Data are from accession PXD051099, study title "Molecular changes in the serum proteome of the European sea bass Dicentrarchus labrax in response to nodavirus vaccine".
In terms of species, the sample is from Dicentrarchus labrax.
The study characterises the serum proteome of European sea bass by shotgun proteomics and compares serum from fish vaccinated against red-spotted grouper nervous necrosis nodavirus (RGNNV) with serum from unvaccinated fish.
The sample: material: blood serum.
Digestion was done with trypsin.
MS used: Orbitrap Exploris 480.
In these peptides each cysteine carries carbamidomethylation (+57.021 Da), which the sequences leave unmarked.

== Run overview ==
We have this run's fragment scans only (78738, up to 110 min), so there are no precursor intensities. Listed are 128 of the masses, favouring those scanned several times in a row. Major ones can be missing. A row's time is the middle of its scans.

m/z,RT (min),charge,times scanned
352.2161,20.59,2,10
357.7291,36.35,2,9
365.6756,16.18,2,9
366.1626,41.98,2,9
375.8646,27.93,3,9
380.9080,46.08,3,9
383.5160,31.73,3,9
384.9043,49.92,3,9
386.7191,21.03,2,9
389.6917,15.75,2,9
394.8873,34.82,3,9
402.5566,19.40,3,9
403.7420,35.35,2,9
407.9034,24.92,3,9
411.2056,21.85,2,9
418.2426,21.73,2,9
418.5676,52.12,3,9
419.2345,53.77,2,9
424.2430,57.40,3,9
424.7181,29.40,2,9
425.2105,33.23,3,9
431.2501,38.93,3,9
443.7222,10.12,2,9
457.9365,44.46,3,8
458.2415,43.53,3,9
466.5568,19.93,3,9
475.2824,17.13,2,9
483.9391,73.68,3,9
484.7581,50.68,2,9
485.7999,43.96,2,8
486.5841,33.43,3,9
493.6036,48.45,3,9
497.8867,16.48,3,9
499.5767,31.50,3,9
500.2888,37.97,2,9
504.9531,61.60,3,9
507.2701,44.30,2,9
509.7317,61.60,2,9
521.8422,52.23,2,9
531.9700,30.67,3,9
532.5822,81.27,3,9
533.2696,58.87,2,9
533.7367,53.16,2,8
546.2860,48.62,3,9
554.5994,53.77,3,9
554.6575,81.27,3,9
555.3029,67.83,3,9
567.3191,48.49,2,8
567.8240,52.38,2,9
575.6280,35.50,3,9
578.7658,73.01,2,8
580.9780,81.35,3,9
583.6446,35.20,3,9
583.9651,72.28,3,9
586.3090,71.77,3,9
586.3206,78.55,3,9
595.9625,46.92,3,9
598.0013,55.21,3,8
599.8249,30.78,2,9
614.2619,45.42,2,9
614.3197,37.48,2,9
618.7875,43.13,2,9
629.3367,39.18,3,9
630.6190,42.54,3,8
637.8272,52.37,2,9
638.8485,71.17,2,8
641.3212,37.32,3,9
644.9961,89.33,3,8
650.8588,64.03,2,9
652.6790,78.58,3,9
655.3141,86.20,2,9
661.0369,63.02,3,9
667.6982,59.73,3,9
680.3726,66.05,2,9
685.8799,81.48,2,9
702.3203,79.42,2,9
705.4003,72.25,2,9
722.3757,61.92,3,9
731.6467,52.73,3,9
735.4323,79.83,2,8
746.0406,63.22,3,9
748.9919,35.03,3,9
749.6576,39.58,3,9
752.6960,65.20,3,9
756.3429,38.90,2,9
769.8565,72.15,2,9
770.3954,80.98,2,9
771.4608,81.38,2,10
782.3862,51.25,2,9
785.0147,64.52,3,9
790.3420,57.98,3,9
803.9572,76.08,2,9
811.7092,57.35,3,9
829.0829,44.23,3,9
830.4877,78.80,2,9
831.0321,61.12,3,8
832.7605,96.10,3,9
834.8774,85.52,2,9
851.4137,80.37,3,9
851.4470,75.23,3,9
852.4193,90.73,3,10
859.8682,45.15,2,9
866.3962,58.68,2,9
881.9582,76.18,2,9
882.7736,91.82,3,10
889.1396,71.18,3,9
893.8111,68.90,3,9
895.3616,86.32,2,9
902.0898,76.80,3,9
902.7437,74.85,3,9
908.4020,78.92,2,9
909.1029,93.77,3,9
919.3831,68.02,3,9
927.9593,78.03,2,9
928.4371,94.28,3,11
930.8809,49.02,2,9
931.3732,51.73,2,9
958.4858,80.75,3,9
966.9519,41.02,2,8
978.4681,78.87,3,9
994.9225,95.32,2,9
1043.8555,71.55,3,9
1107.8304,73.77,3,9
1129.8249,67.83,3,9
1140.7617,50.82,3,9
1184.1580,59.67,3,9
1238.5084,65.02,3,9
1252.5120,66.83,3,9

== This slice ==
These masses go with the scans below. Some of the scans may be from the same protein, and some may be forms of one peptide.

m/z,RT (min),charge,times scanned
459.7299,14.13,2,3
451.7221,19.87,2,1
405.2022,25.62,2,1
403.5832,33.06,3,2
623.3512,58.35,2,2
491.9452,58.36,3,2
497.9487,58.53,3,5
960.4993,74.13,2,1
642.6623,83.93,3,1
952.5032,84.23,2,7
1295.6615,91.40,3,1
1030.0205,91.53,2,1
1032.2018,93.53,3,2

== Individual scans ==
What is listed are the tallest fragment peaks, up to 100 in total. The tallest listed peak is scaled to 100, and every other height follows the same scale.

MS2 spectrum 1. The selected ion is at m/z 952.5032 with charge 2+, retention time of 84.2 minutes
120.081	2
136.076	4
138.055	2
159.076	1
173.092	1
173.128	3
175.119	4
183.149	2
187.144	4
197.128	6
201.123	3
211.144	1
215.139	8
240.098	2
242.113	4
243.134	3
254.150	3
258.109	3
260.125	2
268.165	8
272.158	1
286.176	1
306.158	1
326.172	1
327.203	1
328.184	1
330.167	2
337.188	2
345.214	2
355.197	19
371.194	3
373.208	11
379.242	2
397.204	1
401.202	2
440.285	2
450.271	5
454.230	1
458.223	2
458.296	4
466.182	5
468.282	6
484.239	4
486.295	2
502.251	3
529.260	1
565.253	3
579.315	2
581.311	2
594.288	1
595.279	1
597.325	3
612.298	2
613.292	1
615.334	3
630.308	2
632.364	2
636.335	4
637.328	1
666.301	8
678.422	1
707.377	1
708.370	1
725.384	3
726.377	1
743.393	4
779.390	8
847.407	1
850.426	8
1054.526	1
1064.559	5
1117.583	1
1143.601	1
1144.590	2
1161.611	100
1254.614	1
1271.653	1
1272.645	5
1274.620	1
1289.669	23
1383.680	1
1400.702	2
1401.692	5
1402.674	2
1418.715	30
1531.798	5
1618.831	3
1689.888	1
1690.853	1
Marked peaks:
- y1, 175.119
- y2, 306.158
- y4, 565.253
- y5, 666.301
- y6, 779.390
- y7, 850.426
- y9, 1064.559
- y10, 1161.611
- y10^2+, 581.311
- y11, 1289.669
- y12, 1418.715
- y13, 1531.798
- y14, 1618.831
- b2, 215.139
- b3, 286.176
- b4, 373.208
- b5, 486.295
- b6, 615.334
- b7, 743.393
- y10-H2O, 1143.601
- y10-NH3, 1144.590
- y11-H2O, 1271.653
- y11-NH3, 1272.645
- y11-H2O^2+, 636.335
- y12-H2O, 1400.702
- y12-NH3, 1401.692
- b2-H2O, 197.128
- b3-H2O, 268.165
- b4-H2O, 355.197
- b5-H2O, 468.282
- b6-H2O, 597.325
- b7-H2O, 725.384
- a2, 187.144
- a4, 345.214
- a5, 458.296
- internal AS, 159.076
- internal TA, 173.092
- internal SI-CO, 173.128
- internal PI-CO, 183.149
- internal SI, 201.123
- internal PI, 211.144
- internal EQ-H2O, 240.098
- internal TAS-H2O, 242.113
- internal IE, 243.134
- internal ASI-H2O, 254.150
- internal EQ, 258.109
- internal TAS, 260.125
- internal ASI, 272.158
- internal SIE, 330.167
- internal IEQ, 371.194
- internal ASIE, 401.202
- internal SIEQ, 458.223
Best candidate: LTASIEQPITALTVCMR (high, 99%)
Source protein: Pentraxin family member (LOC127373085, A0A8C4HUZ1)

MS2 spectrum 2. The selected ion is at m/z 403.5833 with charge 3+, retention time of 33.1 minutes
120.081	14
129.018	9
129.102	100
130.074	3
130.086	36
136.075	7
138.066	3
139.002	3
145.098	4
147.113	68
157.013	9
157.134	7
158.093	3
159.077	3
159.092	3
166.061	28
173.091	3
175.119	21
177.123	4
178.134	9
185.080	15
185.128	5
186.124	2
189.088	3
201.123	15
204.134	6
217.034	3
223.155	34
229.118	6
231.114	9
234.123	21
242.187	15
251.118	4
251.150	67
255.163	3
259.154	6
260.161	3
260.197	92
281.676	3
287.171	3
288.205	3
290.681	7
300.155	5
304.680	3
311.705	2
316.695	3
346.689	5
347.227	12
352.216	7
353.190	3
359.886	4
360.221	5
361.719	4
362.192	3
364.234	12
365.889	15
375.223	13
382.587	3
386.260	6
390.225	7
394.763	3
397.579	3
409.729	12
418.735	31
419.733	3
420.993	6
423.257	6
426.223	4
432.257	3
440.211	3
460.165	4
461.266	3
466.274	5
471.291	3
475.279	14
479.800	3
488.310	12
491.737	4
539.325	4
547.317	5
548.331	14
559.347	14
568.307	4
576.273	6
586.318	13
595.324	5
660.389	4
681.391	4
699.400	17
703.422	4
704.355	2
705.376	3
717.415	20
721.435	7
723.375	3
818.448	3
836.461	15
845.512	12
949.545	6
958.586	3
Marked peaks:
- y1, 147.113
- y2, 260.197
- y3, 375.223
- y4, 488.310
- y5, 559.347
- y6, 660.389
- y7, 717.415
- y8, 845.512
- y8^2+, 423.257
- y9, 958.586
- y9^2+, 479.800
- y10^2+, 548.331
- y10^3+, 365.889
- b2, 251.150
- b3, 364.234
- b7, 721.435
- b9, 949.545
- b9^2+, 475.279
- y1-H2O, 129.102
- y1-NH3, 130.086
- y2-H2O, 242.187
- y7-H2O, 699.400
- y9-NH3^2+, 471.291
- y10-H2O^2+, 539.325
- b6-H2O^2+, 316.695
- b7-H2O, 703.422
- b7-H2O^2+, 352.216
- b9-H2O^2+, 466.274
- a2, 223.155
- precursor-H2O^3+, 397.579
- internal TA-CO, 145.098
- internal AL-CO, 157.134
- internal GT, 159.077
- internal TA, 173.091
- internal AL, 185.128
- internal KG, 186.124
- internal LD-CO, 201.123
- internal LD, 229.118
- internal KGT, 287.171
- internal ALD, 300.155
Best candidate: LHIKGTALDIK (high, 99%)
Source protein: Pentraxin family member (LOC127373085, A0A8C4HUZ1)

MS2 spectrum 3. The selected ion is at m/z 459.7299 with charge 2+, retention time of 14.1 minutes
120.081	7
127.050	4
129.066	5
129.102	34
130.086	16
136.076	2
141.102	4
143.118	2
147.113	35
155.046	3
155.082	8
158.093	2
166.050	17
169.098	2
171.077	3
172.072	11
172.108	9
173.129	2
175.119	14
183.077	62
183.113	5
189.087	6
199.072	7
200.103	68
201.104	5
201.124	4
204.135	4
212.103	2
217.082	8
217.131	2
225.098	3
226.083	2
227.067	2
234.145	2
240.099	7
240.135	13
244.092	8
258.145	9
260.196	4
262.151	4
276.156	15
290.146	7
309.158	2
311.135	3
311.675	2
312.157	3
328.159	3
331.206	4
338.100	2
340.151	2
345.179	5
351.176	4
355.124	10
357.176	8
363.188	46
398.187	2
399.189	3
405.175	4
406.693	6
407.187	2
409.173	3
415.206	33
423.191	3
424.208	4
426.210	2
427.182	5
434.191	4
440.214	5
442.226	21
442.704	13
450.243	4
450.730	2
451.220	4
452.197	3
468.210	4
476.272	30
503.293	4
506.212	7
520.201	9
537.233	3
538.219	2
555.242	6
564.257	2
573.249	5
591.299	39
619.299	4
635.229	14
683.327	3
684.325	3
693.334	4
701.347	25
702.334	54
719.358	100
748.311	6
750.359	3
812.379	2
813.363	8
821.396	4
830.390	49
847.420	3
Marked peaks:
- y1, 147.113
- y2, 276.156
- y3, 363.188
- y4, 476.272
- y5, 591.299
- y6, 719.358
- y7, 847.420
- y7^2+, 424.208
- b2, 200.103
- b3, 328.159
- y1-H2O, 129.102
- y1-NH3, 130.086
- y2-H2O, 258.145
- y3-H2O, 345.179
- y6-H2O, 701.347
- y6-NH3, 702.334
- y6-H2O^2+, 351.176
- y7-NH3, 830.390
- y7-H2O^2+, 415.206
- b2-NH3, 183.077
- b3-NH3, 311.135
- a2, 172.108
- precursor-H2O^2+, 450.730
- precursor-NH3^2+, 451.220
- internal LS-CO, 173.129
- internal LS-H2O, 183.113
- internal SE-CO, 189.087
- internal SE-H2O, 199.072
- internal LS, 201.124
- internal SE, 217.082
- internal QD, 244.092
- internal QDL, 357.176
Best candidate: AQQDLSEK (high, 99%)
Source protein: Pentraxin family member (LOC127373085, A0A8C4HUZ1)

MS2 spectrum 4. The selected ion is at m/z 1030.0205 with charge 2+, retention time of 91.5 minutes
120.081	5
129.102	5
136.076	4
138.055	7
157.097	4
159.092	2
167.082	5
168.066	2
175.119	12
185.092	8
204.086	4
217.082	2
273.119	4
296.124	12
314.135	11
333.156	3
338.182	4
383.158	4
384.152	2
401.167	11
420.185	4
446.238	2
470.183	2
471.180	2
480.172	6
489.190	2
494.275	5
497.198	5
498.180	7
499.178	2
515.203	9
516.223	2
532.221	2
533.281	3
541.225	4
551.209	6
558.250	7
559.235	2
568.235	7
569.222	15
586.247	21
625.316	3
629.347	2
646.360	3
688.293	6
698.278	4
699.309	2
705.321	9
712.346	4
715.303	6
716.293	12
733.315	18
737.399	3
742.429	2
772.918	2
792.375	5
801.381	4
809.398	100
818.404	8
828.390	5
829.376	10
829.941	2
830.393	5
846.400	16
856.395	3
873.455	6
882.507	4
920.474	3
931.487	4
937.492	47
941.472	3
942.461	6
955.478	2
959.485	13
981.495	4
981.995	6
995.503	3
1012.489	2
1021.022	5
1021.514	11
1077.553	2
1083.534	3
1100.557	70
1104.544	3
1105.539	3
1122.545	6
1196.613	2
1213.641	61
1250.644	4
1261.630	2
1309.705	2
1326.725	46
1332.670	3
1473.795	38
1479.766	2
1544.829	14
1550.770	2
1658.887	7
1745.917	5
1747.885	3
Marked peaks:
- y1, 175.119
- y2, 338.182
- y4, 494.275
- y5, 625.316
- y6, 712.346
- y7, 809.398
- y8, 937.492
- y9, 1100.557
- y10, 1213.641
- y11, 1326.725
- y12, 1473.795
- y12^2+, 737.399
- y13, 1544.829
- y13^2+, 772.918
- y14, 1658.887
- y14^2+, 829.941
- y15, 1745.917
- y15^2+, 873.455
- y17^2+, 981.495
- b2, 185.092
- b3, 314.135
- b4, 401.167
- b6, 586.247
- b7, 733.315
- b8, 846.400
- b9, 959.485
- b10, 1122.545
- b11, 1250.644
- y7-NH3, 792.375
- y8-NH3, 920.474
- y9-NH3, 1083.534
- y10-NH3, 1196.613
- y11-NH3, 1309.705
- b2-H2O, 167.082
- b3-H2O, 296.124
- b4-H2O, 383.158
- b5-H2O, 497.198
- b5-NH3, 498.180
- b6-H2O, 568.235
- b6-NH3, 569.222
- b7-H2O, 715.303
- b7-NH3, 716.293
- b8-H2O, 828.390
- b8-NH3, 829.376
- b9-H2O, 941.472
- b9-NH3, 942.461
- b10-H2O, 1104.544
- a2, 157.097
- a6, 558.250
- a7, 705.321
- a8, 818.404
- a9, 931.487
- precursor-H2O^2+, 1021.022
- precursor-NH3^2+, 1021.514
- internal SE, 217.082
- internal SNA, 273.119
- internal NAF, 333.156
- internal SNAF, 420.185
- internal NAFL, 446.238
- immonium F, 120.081
- immonium Y, 136.076
- y17^2+ 13C, 981.995
- b10-H2O 13C, 1105.539
Best candidate: PSESNAFLLYKPSMGVYR (high, 99%)
Source protein: Pentraxin family member (LOC127373085, A0A8C4HUZ1)

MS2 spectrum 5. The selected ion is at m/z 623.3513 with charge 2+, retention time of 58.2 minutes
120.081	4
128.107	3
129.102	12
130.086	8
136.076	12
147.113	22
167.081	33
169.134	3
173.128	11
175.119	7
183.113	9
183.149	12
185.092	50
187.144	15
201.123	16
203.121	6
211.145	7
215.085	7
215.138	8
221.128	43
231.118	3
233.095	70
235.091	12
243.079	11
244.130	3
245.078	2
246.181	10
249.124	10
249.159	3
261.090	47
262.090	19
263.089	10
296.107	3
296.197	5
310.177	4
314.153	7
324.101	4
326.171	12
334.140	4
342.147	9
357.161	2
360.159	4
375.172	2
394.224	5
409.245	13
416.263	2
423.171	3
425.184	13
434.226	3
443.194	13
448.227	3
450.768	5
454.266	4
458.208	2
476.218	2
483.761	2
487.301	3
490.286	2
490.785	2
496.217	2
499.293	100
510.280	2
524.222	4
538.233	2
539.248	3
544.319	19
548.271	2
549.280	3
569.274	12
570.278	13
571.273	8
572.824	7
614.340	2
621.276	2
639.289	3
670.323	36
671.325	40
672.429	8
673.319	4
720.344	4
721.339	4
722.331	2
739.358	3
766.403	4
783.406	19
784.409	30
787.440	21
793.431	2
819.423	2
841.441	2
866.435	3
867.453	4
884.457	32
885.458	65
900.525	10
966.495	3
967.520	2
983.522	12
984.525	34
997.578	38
Marked peaks:
- y1, 175.119
- y4, 416.263
- y5, 487.301
- y6, 544.319
- y8, 787.440
- y8^2+, 394.224
- y9, 900.525
- y9^2+, 450.768
- y10, 997.578
- y10^2+, 499.293
- y11^2+, 572.824
- b2, 249.124
- y10-H2O^2+, 490.286
- b9-NH3, 884.457
- a2, 221.128
- precursor-H2O^2+, 614.340
- internal PLD, 326.171
- internal PLDK, 454.266
- immonium F, 120.081
- y10-H2O^2+ 13C, 490.785
Best candidate: TFPLDKGAAAVR (high, 99%)
Source protein: Pentraxin family member (LOC127373085, A0A8C4HUZ1)

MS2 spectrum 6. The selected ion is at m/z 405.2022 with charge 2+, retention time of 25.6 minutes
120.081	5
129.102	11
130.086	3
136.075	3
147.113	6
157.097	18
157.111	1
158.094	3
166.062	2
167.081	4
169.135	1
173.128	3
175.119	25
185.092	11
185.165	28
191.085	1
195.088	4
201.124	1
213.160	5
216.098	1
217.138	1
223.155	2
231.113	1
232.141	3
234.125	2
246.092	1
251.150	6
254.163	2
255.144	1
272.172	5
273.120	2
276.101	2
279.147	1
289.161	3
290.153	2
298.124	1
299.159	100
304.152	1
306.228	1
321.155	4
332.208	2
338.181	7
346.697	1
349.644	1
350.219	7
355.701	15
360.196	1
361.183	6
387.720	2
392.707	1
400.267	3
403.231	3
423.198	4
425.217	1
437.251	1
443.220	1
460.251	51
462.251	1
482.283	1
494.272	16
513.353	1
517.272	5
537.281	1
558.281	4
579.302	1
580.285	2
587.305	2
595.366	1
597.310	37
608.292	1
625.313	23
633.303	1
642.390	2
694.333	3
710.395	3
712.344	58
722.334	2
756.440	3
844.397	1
Against scan 4, the neutral mass is about 1249.64 Da lighter. Recurring here: scan 4's b2, y1, y2, y4, y5 and y6.
Marked peaks:
- y1, 175.119
- y2, 338.181
- y3, 437.251
- y4, 494.272
- y5, 625.313
- y6, 712.344
- b2, 185.092
- y1-NH3, 158.094
- y2-NH3, 321.155
- y5-NH3, 608.292
- y6-H2O, 694.333
- b2-H2O, 167.081
- b3-H2O, 298.124
- a2, 157.097
- internal SMG, 276.101
- immonium Y, 136.075
Best candidate: PSMGVYR (high, 99%)
Source protein: Pentraxin family member (LOC127373085, A0A8C4HUZ1)

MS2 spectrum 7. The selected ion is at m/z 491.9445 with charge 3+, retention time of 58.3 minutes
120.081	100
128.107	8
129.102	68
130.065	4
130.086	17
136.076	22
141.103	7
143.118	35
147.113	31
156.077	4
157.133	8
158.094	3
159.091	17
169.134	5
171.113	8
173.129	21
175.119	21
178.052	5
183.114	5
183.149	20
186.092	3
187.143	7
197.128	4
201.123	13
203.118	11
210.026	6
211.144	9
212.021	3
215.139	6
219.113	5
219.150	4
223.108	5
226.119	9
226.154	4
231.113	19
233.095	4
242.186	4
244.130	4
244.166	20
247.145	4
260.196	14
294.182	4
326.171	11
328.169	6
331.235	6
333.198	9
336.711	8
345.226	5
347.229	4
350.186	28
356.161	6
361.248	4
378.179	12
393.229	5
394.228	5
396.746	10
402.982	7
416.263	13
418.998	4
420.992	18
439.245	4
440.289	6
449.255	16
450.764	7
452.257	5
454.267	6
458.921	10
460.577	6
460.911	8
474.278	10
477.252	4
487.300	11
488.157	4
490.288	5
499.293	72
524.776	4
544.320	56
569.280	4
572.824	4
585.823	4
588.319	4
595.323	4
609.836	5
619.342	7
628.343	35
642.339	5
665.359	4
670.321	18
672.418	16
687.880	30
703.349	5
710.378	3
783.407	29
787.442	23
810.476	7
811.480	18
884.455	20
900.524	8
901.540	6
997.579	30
Compared with scan 5, the neutral mass is about 228.12 Da heavier. The peaks in common include that scan's y6, y8, y8^2+, y9, y9^2+, y10, y10^2+ and y11^2+. Shifted by that mass: that scan's b2 to 477.252 (b4 here).
Marked peaks:
- y1, 175.119
- y3, 345.226
- y4, 416.263
- y5, 487.300
- y6, 544.320
- y7, 672.418
- y7^2+, 336.711
- y8, 787.442
- y8^2+, 394.228
- y9, 900.524
- y9^2+, 450.764
- y10, 997.579
- y10^2+, 499.293
- y11^2+, 572.824
- y13^2+, 687.880
- y13^3+, 458.921
- b2, 247.145
- b4, 477.252
- y1-NH3, 158.094
- y10-H2O^2+, 490.288
- a2, 219.150
- a4, 449.255
- internal PLD, 326.171
- internal FT[Dehydrated]F, 378.179
- internal PLDK, 454.267
- immonium F, 120.081
Best candidate: VFT[Dehydrated]FPLDKGAAAVR (fairly high, 90%)
Source protein: Pentraxin family member (LOC127373085, A0A8C4HUZ1)

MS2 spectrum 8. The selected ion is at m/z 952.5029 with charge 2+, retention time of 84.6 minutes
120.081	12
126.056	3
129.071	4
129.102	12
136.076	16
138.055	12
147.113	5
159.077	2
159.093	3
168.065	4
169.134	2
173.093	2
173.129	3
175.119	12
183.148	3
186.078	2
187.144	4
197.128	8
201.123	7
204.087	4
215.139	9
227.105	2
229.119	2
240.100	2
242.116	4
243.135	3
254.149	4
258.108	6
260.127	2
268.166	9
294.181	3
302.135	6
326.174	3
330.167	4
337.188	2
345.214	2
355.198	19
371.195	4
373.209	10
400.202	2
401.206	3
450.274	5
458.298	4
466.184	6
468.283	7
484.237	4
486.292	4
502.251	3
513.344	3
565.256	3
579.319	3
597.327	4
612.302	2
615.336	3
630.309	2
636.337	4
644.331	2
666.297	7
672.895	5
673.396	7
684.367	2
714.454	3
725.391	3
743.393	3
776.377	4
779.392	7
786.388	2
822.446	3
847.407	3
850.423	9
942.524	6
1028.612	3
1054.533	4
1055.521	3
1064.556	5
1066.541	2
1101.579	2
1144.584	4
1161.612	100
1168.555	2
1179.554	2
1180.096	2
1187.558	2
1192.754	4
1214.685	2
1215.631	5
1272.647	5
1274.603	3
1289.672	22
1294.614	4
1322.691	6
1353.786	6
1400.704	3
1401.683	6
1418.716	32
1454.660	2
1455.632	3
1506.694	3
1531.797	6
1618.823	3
Same precursor as scan 1 and at about the same time. The peaks in common include scan 1's y6, y7, y9, y10, y11, y12, y13 and y14.
Marked peaks:
- y1, 175.119
- y3, 466.184
- y4, 565.256
- y5, 666.297
- y6, 779.392
- y7, 850.423
- y9, 1064.556
- y10, 1161.612
- y11, 1289.672
- y12, 1418.716
- y13, 1531.797
- y14, 1618.823
- b2, 215.139
- b4, 373.209
- b5, 486.292
- b6, 615.336
- b7, 743.393
- y10-NH3, 1144.584
- y11-NH3, 1272.647
- y11-H2O^2+, 636.337
- y12-H2O, 1400.704
- y12-NH3, 1401.683
- b2-H2O, 197.128
- b3-H2O, 268.166
- b4-H2O, 355.198
- b5-H2O, 468.283
- b6-H2O, 597.327
- b7-H2O, 725.391
- b8-H2O, 822.446
- a2, 187.144
- a4, 345.214
- a5, 458.298
- internal AS, 159.077
- internal TA, 173.093
- internal SI-CO, 173.129
- internal SI, 201.123
- internal EQ-H2O, 240.100
- internal IE, 243.135
- internal EQ, 258.108
- internal SIE, 330.167
- internal IEQ, 371.195
Best candidate: LTASIEQPITALTVCMR (high, 99%)
Source protein: Pentraxin family member (LOC127373085, A0A8C4HUZ1)

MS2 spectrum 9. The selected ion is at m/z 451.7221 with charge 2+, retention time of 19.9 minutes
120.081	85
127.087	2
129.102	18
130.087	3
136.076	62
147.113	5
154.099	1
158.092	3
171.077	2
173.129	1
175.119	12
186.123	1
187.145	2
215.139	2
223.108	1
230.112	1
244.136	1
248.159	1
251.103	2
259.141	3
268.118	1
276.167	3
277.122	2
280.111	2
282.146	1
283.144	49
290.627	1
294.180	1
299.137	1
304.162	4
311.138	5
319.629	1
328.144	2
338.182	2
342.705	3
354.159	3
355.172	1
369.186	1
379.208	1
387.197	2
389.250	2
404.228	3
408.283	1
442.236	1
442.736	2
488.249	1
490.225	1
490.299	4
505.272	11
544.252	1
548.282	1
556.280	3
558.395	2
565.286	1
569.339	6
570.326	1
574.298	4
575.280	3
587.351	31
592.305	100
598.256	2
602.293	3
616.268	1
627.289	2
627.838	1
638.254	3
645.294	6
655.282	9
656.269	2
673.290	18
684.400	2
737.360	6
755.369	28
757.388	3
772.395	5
Marked peaks:
- y1, 175.119
- y2, 276.167
- y3, 404.228
- y4, 505.272
- y5, 592.305
- y6, 755.369
- b2, 311.138
- y1-NH3, 158.092
- y2-NH3, 259.141
- y3-NH3, 387.197
- y4-NH3, 488.249
- y4-H2O^2+, 244.136
- y5-H2O, 574.298
- y5-NH3, 575.280
- y6-H2O, 737.360
- y6-H2O^2+, 369.186
- a2, 283.144
- internal YS-CO, 223.108
- internal TQ, 230.112
- internal YS, 251.103
- immonium F, 120.081
- immonium Y, 136.076
Best candidate: FYSTQTR (high, 99%)
Source protein: Pentraxin family member (LOC127373085, A0A8C4HUZ1)

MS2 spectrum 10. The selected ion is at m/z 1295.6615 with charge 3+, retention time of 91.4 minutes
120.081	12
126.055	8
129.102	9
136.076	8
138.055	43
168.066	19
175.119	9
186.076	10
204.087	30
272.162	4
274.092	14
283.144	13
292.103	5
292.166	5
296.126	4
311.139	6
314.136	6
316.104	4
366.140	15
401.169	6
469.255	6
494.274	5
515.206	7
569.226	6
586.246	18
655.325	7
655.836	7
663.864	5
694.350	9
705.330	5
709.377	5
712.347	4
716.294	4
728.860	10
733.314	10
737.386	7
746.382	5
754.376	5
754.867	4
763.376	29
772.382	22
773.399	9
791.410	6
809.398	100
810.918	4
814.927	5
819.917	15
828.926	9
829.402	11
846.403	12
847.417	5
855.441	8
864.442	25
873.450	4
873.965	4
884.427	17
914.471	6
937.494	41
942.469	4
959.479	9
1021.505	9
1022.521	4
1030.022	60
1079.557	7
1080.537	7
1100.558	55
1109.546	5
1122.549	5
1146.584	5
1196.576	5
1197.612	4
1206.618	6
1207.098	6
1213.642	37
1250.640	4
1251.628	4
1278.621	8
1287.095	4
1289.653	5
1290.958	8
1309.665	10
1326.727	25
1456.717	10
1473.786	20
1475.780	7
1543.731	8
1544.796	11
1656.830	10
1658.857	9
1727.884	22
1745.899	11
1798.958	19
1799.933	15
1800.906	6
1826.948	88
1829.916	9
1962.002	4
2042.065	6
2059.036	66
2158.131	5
Against scan 4, this peptide measures about 1825.94 Da heavier. Shared peaks include that scan's y9, y10, y11, y12, y12^2+, y14, y15 and y15^2+.
Marked peaks:
- y1, 175.119
- y4, 494.274
- y6, 712.347
- y7, 809.398
- y8, 937.494
- y8^2+, 469.255
- y9, 1100.558
- y10, 1213.642
- y11, 1326.727
- y11^2+, 663.864
- y12, 1473.786
- y12^2+, 737.386
- y14, 1658.857
- y15, 1745.899
- y15^2+, 873.450
- y17, 1962.002
- y18, 2059.036
- y18^2+, 1030.022
- y19, 2158.131
- y19^2+, 1079.557
- b2, 311.139
- b7, 884.427
- b9, 1109.546
- b10, 1196.576
- b11, 1309.665
- b11^2+, 655.325
- b12, 1456.717
- b12^2+, 728.860
- b13, 1543.731
- b13^2+, 772.382
- b14, 1656.830
- b14^2+, 828.926
- b15, 1727.884
- b15^2+, 864.442
- b16, 1826.948
- b22^2+, 1206.618
- y18-NH3^2+, 1021.505
- b13-H2O^2+, 763.376
- b14-H2O^2+, 819.917
- b15-H2O^2+, 855.441
- b22-H2O^2+, 1197.612
- a2, 283.144
- a16, 1798.958
- precursor-H2O^3+, 1289.653
- internal SLA, 272.162
- internal YK, 292.166
- internal PSE-H2O, 296.126
- internal PSE, 314.136
- internal PSES, 401.169
- internal PSESNA, 586.246
- immonium F, 120.081
- immonium Y, 136.076
Best candidate: FYSTQTRPQSLFSLAVPSESNAFLLYKPSMGVYR (high, 99%)
Source protein: Pentraxin family member (LOC127373085, A0A8C4HUZ1)

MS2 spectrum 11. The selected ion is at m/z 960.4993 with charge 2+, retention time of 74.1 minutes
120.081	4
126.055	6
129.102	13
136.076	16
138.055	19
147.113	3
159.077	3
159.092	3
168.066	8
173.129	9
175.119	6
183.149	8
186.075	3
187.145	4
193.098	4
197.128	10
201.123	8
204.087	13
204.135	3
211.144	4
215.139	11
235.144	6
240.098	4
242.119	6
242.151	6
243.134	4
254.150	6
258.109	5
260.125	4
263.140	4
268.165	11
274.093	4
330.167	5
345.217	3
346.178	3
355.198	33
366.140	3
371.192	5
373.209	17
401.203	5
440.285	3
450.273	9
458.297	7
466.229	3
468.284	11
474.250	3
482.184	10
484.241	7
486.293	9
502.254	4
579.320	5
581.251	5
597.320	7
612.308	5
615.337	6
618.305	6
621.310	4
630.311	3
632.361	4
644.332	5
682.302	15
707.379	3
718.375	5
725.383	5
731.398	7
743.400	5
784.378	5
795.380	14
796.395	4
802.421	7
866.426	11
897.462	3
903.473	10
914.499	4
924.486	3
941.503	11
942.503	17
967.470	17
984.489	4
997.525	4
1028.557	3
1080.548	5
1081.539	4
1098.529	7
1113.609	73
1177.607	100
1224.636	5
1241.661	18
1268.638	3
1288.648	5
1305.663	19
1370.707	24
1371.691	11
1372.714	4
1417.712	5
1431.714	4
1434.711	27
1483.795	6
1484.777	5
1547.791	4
Relative to scan 1, the neutral mass is about 15.99 Da heavier. The peaks in common include scan 1's b2, b4, b5, b6, b7 and y1. Moved by the same mass: that scan's y4 to 581.251, y5 to 682.302, y6 to 795.380, y7 to 866.426, y9 to 1080.548.
Marked peaks:
- y1, 175.119
- y3, 482.184
- y4, 581.251
- y5, 682.302
- y6, 795.380
- y7, 866.426
- y8, 967.470
- y8^2+, 484.241
- y9, 1080.548
- y10, 1177.607
- y11, 1305.663
- y12, 1434.711
- y13, 1547.791
- b2, 215.139
- b4, 373.209
- b5, 486.293
- b6, 615.337
- b7, 743.400
- y5-CH4SO, 618.305
- y7-CH4SO, 802.421
- y8-CH4SO, 903.473
- y10-CH4SO, 1113.609
- y11-CH4SO, 1241.661
- y11-NH3, 1288.648
- y11-H2O^2+, 644.332
- y12-CH4SO, 1370.707
- y13-CH4SO, 1483.795
- b2-H2O, 197.128
- b3-H2O, 268.165
- b4-H2O, 355.198
- b5-H2O, 468.284
- b6-H2O, 597.320
- b7-H2O, 725.383
- a2, 187.145
- a5, 458.297
- internal AS, 159.077
- internal SI-CO, 173.129
- internal PI-CO, 183.149
- internal SI, 201.123
- internal PI, 211.144
- internal EQ-H2O, 240.098
- internal IE, 243.134
- internal EQ, 258.109
- internal TAS, 260.125
- internal SIE, 330.167
- internal IEQ, 371.192
- internal ASIE, 401.203
Best candidate: LTASIEQPITALTVCM[Oxidation]R (high, 99%)
Source protein: Pentraxin family member (LOC127373085, A0A8C4HUZ1)
Probable second peptide in the scan: GDKVTWHLSGLGSESDINSLYFQGNR (3+, m/z 960.80): y5 621.310, y6 784.378, y7 897.462, y8 984.489, b10 1081.539, y9 1098.529

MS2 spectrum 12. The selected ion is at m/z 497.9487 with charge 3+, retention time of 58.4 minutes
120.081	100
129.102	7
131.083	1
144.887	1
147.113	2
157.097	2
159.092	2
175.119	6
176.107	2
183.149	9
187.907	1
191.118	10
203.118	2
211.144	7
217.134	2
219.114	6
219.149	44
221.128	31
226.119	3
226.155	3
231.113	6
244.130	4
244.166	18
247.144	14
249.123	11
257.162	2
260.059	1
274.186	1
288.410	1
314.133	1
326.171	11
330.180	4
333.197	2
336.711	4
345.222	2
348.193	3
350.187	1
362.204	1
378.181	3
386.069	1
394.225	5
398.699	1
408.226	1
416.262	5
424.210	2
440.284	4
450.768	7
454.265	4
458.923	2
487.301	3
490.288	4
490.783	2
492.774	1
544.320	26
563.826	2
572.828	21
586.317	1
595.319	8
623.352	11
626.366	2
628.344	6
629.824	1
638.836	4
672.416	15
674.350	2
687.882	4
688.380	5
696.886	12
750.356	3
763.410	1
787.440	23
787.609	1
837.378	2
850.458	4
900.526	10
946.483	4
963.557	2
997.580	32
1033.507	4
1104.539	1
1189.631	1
Against scan 7, the neutral mass is about 18.01 Da heavier. Recurring here: that scan's y7, y7^2+, y8, y8^2+, y9, y9^2+, y10 and y11^2+. Shifted by that mass, divided by the ion's charge: that scan's y13^2+ to 696.886.
Marked peaks:
- y1, 175.119
- y2, 274.186
- y3, 345.222
- y4, 416.262
- y5, 487.301
- y6, 544.320
- y7, 672.416
- y7^2+, 336.711
- y8, 787.440
- y8^2+, 394.225
- y9, 900.526
- y9^2+, 450.768
- y10, 997.580
- y11^2+, 572.828
- y12^2+, 623.352
- y13^2+, 696.886
- b2, 247.144
- b3, 348.193
- y2-NH3, 257.162
- y10-H2O^2+, 490.288
- y10-NH3^2+, 490.783
- y11-H2O^2+, 563.826
- y13-H2O^2+, 687.882
- b3-H2O, 330.180
- a2, 219.149
- internal PL-CO, 183.149
- internal PL, 211.144
- internal FT-CO, 221.128
- internal FT-H2O, 231.113
- internal DK, 244.130
- internal FT, 249.123
- internal PLD, 326.171
- internal PLDK, 454.265
- immonium F, 120.081
- y13-H2O^2+ 13C, 688.380
Best candidate: VFTFPLDKGAAAVR (high, 99%)
Source protein: Pentraxin family member (LOC127373085, A0A8C4HUZ1)

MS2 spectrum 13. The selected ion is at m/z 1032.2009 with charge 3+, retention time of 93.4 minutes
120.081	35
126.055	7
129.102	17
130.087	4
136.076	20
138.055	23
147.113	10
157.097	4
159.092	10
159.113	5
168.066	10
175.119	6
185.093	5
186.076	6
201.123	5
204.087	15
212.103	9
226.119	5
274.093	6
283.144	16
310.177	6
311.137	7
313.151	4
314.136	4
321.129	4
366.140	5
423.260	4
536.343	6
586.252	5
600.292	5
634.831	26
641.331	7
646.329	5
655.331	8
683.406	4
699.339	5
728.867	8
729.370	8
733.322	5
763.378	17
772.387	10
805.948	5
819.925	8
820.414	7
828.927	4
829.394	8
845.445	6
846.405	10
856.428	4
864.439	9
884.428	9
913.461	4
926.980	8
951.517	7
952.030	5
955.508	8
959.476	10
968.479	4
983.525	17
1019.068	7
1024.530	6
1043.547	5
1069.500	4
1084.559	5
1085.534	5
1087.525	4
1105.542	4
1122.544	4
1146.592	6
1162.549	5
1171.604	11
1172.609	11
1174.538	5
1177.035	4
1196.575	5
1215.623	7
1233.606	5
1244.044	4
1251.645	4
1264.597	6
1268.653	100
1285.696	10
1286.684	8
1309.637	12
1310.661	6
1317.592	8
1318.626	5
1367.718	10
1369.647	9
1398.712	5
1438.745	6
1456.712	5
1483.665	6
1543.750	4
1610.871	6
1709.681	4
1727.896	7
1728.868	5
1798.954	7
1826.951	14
Relative to scan 10, this peptide measures about 790.38 Da lighter. The peaks in common include that scan's b12, b12^2+, b13, b13^2+, b14^2+, b15, b15^2+ and b16. Shifted by that mass: that scan's y8 to 147.113 (y1 here), y9 to 310.177 (y2 here), y10 to 423.260 (y3 here), y11 to 536.343 (y4 here), y12 to 683.406 (y5 here).
Marked peaks:
- y1, 147.113
- y2, 310.177
- y3, 423.260
- y4, 536.343
- y5, 683.406
- y8, 955.508
- y9, 1084.559
- y10, 1171.604
- y11, 1268.653
- y11^2+, 634.831
- y12, 1367.718
- y13, 1438.745
- y15^2+, 819.925
- b2, 311.137
- b7, 884.428
- b10, 1196.575
- b11, 1309.637
- b11^2+, 655.331
- b12, 1456.712
- b12^2+, 728.867
- b13, 1543.750
- b13^2+, 772.387
- b14^2+, 828.927
- b15, 1727.896
- b15^2+, 864.439
- b16, 1826.951
- y1-H2O, 129.102
- y1-NH3, 130.087
- y11-NH3, 1251.645
- b11-H2O^2+, 646.329
- b13-H2O^2+, 763.378
- b14-NH3^2+, 820.414
- b20-NH3^2+, 1105.542
- b21-NH3^2+, 1162.549
- a2, 283.144
- a7, 856.428
- a16, 1798.954
- internal PS-CO, 157.097
- internal PS, 185.093
- internal SL, 201.123
- internal PQ, 226.119
- internal PQS, 313.151
- internal PSE, 314.136
- immonium F, 120.081
- immonium Y, 136.076
- b12^2+ 13C, 729.370
- y10 13C, 1172.609
Best candidate: FYSTQTRPQSLFSLAVPSESNAFLLYK (high, 99%)
Source protein: Pentraxin family member (LOC127373085, A0A8C4HUZ1)

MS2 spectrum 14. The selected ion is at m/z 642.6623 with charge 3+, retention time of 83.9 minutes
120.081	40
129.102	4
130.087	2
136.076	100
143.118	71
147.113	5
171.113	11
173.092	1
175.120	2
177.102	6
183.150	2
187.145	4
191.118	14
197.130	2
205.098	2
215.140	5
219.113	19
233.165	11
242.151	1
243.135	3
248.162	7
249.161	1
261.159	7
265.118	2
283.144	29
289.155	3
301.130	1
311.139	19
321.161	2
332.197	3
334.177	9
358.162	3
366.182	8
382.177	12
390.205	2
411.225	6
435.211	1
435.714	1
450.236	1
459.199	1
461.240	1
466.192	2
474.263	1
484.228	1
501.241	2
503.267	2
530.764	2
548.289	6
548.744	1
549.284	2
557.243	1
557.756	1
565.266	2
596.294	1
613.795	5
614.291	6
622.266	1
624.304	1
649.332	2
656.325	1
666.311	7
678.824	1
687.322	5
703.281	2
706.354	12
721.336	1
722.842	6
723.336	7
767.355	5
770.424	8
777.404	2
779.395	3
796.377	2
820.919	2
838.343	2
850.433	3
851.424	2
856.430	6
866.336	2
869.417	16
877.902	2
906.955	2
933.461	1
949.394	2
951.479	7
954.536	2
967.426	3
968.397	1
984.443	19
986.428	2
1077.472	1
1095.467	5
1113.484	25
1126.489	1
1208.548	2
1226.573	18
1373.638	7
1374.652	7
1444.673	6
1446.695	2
Marked peaks:
- y1, 175.120
- y3, 466.192
- y4, 565.266
- y5, 666.311
- y6, 779.395
- y6^2+, 390.205
- y7, 850.433
- y8, 951.479
- y13^2+, 777.404
- y14^2+, 820.919
- y15^2+, 856.430
- y16^2+, 906.955
- b2, 215.140
- y8-H2O, 933.461
- b2-H2O, 197.130
- a2, 187.145
Best candidate: LTASIEQPITALTVCMR, carrying a sodium ion in place of a proton (+21.982 Da) at an undetermined site (low, 40%)
Source protein: Pentraxin family member (LOC127373085, A0A8C4HUZ1), if the peptide is right

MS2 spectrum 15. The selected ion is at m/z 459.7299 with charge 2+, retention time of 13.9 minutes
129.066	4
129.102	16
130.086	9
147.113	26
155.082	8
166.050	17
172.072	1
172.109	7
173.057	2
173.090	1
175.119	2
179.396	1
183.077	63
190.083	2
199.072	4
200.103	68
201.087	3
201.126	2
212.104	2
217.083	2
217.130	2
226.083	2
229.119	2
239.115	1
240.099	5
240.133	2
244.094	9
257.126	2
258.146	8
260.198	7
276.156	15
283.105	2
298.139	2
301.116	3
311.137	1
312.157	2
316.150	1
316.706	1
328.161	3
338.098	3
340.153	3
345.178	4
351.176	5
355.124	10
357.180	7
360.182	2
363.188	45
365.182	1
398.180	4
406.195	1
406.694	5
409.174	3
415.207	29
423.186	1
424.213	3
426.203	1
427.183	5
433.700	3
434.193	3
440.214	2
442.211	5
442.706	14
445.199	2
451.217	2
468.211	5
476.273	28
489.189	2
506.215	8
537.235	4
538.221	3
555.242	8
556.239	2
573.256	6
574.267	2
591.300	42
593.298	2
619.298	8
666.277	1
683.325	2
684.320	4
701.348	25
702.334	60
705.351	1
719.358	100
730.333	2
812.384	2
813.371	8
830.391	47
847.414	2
The same precursor as scan 3 and at about the same time. Shared peaks include that scan's y1, y2, y3, y4, y5, y6, y7 and y7^2+.
Marked peaks:
- y1, 147.113
- y2, 276.156
- y3, 363.188
- y4, 476.273
- y5, 591.300
- y6, 719.358
- y6^2+, 360.182
- y7, 847.414
- y7^2+, 424.213
- b2, 200.103
- b3, 328.161
- y1-H2O, 129.102
- y1-NH3, 130.086
- y2-H2O, 258.146
- y3-H2O, 345.178
- y5-NH3, 574.267
- y6-H2O, 701.348
- y6-NH3, 702.334
- y6-H2O^2+, 351.176
- y7-NH3, 830.391
- y7-H2O^2+, 415.207
- b2-NH3, 183.077
- b3-NH3, 311.137
- a2, 172.109
- precursor-NH3^2+, 451.217
- internal SE-H2O, 199.072
- internal SE, 217.083
- internal DL, 229.119
- internal QD, 244.094
- internal QQ, 257.126
- internal DLS-H2O, 298.139
- internal DLS, 316.150
- internal QDL, 357.180
Best candidate: AQQDLSEK (high, 99%)
Source protein: Pentraxin family member (LOC127373085, A0A8C4HUZ1)

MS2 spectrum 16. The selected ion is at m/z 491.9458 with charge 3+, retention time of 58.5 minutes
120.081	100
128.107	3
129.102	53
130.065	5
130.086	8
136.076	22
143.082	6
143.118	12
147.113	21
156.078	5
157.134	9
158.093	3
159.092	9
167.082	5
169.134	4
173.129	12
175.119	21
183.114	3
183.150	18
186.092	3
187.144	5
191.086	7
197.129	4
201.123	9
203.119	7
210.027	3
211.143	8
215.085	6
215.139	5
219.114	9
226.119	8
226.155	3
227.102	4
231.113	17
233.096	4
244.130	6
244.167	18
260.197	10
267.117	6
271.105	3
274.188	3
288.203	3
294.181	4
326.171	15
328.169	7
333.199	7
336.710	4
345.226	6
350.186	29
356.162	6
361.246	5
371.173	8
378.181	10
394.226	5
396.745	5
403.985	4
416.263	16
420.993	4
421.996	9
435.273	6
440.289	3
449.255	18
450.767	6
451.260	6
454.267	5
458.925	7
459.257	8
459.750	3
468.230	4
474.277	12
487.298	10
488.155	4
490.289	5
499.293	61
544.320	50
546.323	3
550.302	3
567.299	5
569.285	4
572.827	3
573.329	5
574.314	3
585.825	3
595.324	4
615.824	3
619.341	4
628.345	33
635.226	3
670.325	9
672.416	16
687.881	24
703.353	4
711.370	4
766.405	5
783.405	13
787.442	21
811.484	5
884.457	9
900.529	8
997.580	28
Same precursor as scan 7 and at about the same time. Shared peaks include scan 7's y8^2+, y9, y9^2+, y10, y10^2+, y11^2+, y13^2+ and y13^3+.
Marked peaks:
- y1, 175.119
- y2, 274.188
- y3, 345.226
- y4, 416.263
- y5, 487.298
- y6, 544.320
- y7, 672.416
- y7^2+, 336.710
- y8, 787.442
- y8^2+, 394.226
- y9, 900.529
- y9^2+, 450.767
- y10, 997.580
- y10^2+, 499.293
- y11^2+, 572.827
- y13^2+, 687.881
- y13^3+, 458.925
- y1-NH3, 158.093
- y10-H2O^2+, 490.289
- internal PLD, 326.171
- internal T[Dehydrated]FP, 328.169
- internal FT[Dehydrated]F, 378.181
- internal PLDK, 454.267
- immonium F, 120.081
- y13^3+ 13C, 459.257
- y11^2+ 13C, 573.329
Best candidate: VFT[Dehydrated]FPLDKGAAAVR (fairly high, 85%)
Source protein: Pentraxin family member (LOC127373085, A0A8C4HUZ1)

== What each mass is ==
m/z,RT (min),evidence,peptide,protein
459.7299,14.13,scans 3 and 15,AQQDLSEK,Pentraxin family member (A0A8C4HUZ1)
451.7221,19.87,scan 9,FYSTQTR,Pentraxin family member (A0A8C4HUZ1)
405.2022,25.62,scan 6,PSMGVYR,Pentraxin family member (A0A8C4HUZ1)
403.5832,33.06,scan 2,LHIKGTALDIK,Pentraxin family member (A0A8C4HUZ1)
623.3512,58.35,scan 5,TFPLDKGAAAVR,Pentraxin family member (A0A8C4HUZ1)
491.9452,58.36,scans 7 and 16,VFT[Dehydrated]FPLDKGAAAVR,Pentraxin family member (A0A8C4HUZ1)
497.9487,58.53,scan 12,VFTFPLDKGAAAVR,Pentraxin family member (A0A8C4HUZ1)
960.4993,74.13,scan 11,LTASIEQPITALTVCM[Oxidation]R,Pentraxin family member (A0A8C4HUZ1)
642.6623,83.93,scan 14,"LTASIEQPITALTVCMR plus a sodium ion in place of a proton (+21.982 Da), site not determined (only a guess)","Pentraxin family member (A0A8C4HUZ1), if the peptide is right"
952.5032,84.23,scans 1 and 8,LTASIEQPITALTVCMR,Pentraxin family member (A0A8C4HUZ1)
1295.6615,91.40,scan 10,FYSTQTRPQSLFSLAVPSESNAFLLYKPSMGVYR,Pentraxin family member (A0A8C4HUZ1)
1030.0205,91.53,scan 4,PSESNAFLLYKPSMGVYR,Pentraxin family member (A0A8C4HUZ1)
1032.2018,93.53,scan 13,FYSTQTRPQSLFSLAVPSESNAFLLYK,Pentraxin family member (A0A8C4HUZ1)

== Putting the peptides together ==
- Scans 1, 2, 3, 4, 5, 6, 7, 8, 9, 10, 11, 12, 13, 15 and 16: 10 peptides of Pentraxin family member (LOC127373085, A0A8C4HUZ1). These scans cover residues 17-100 of its 228 residues. Scan 14 may belong here too.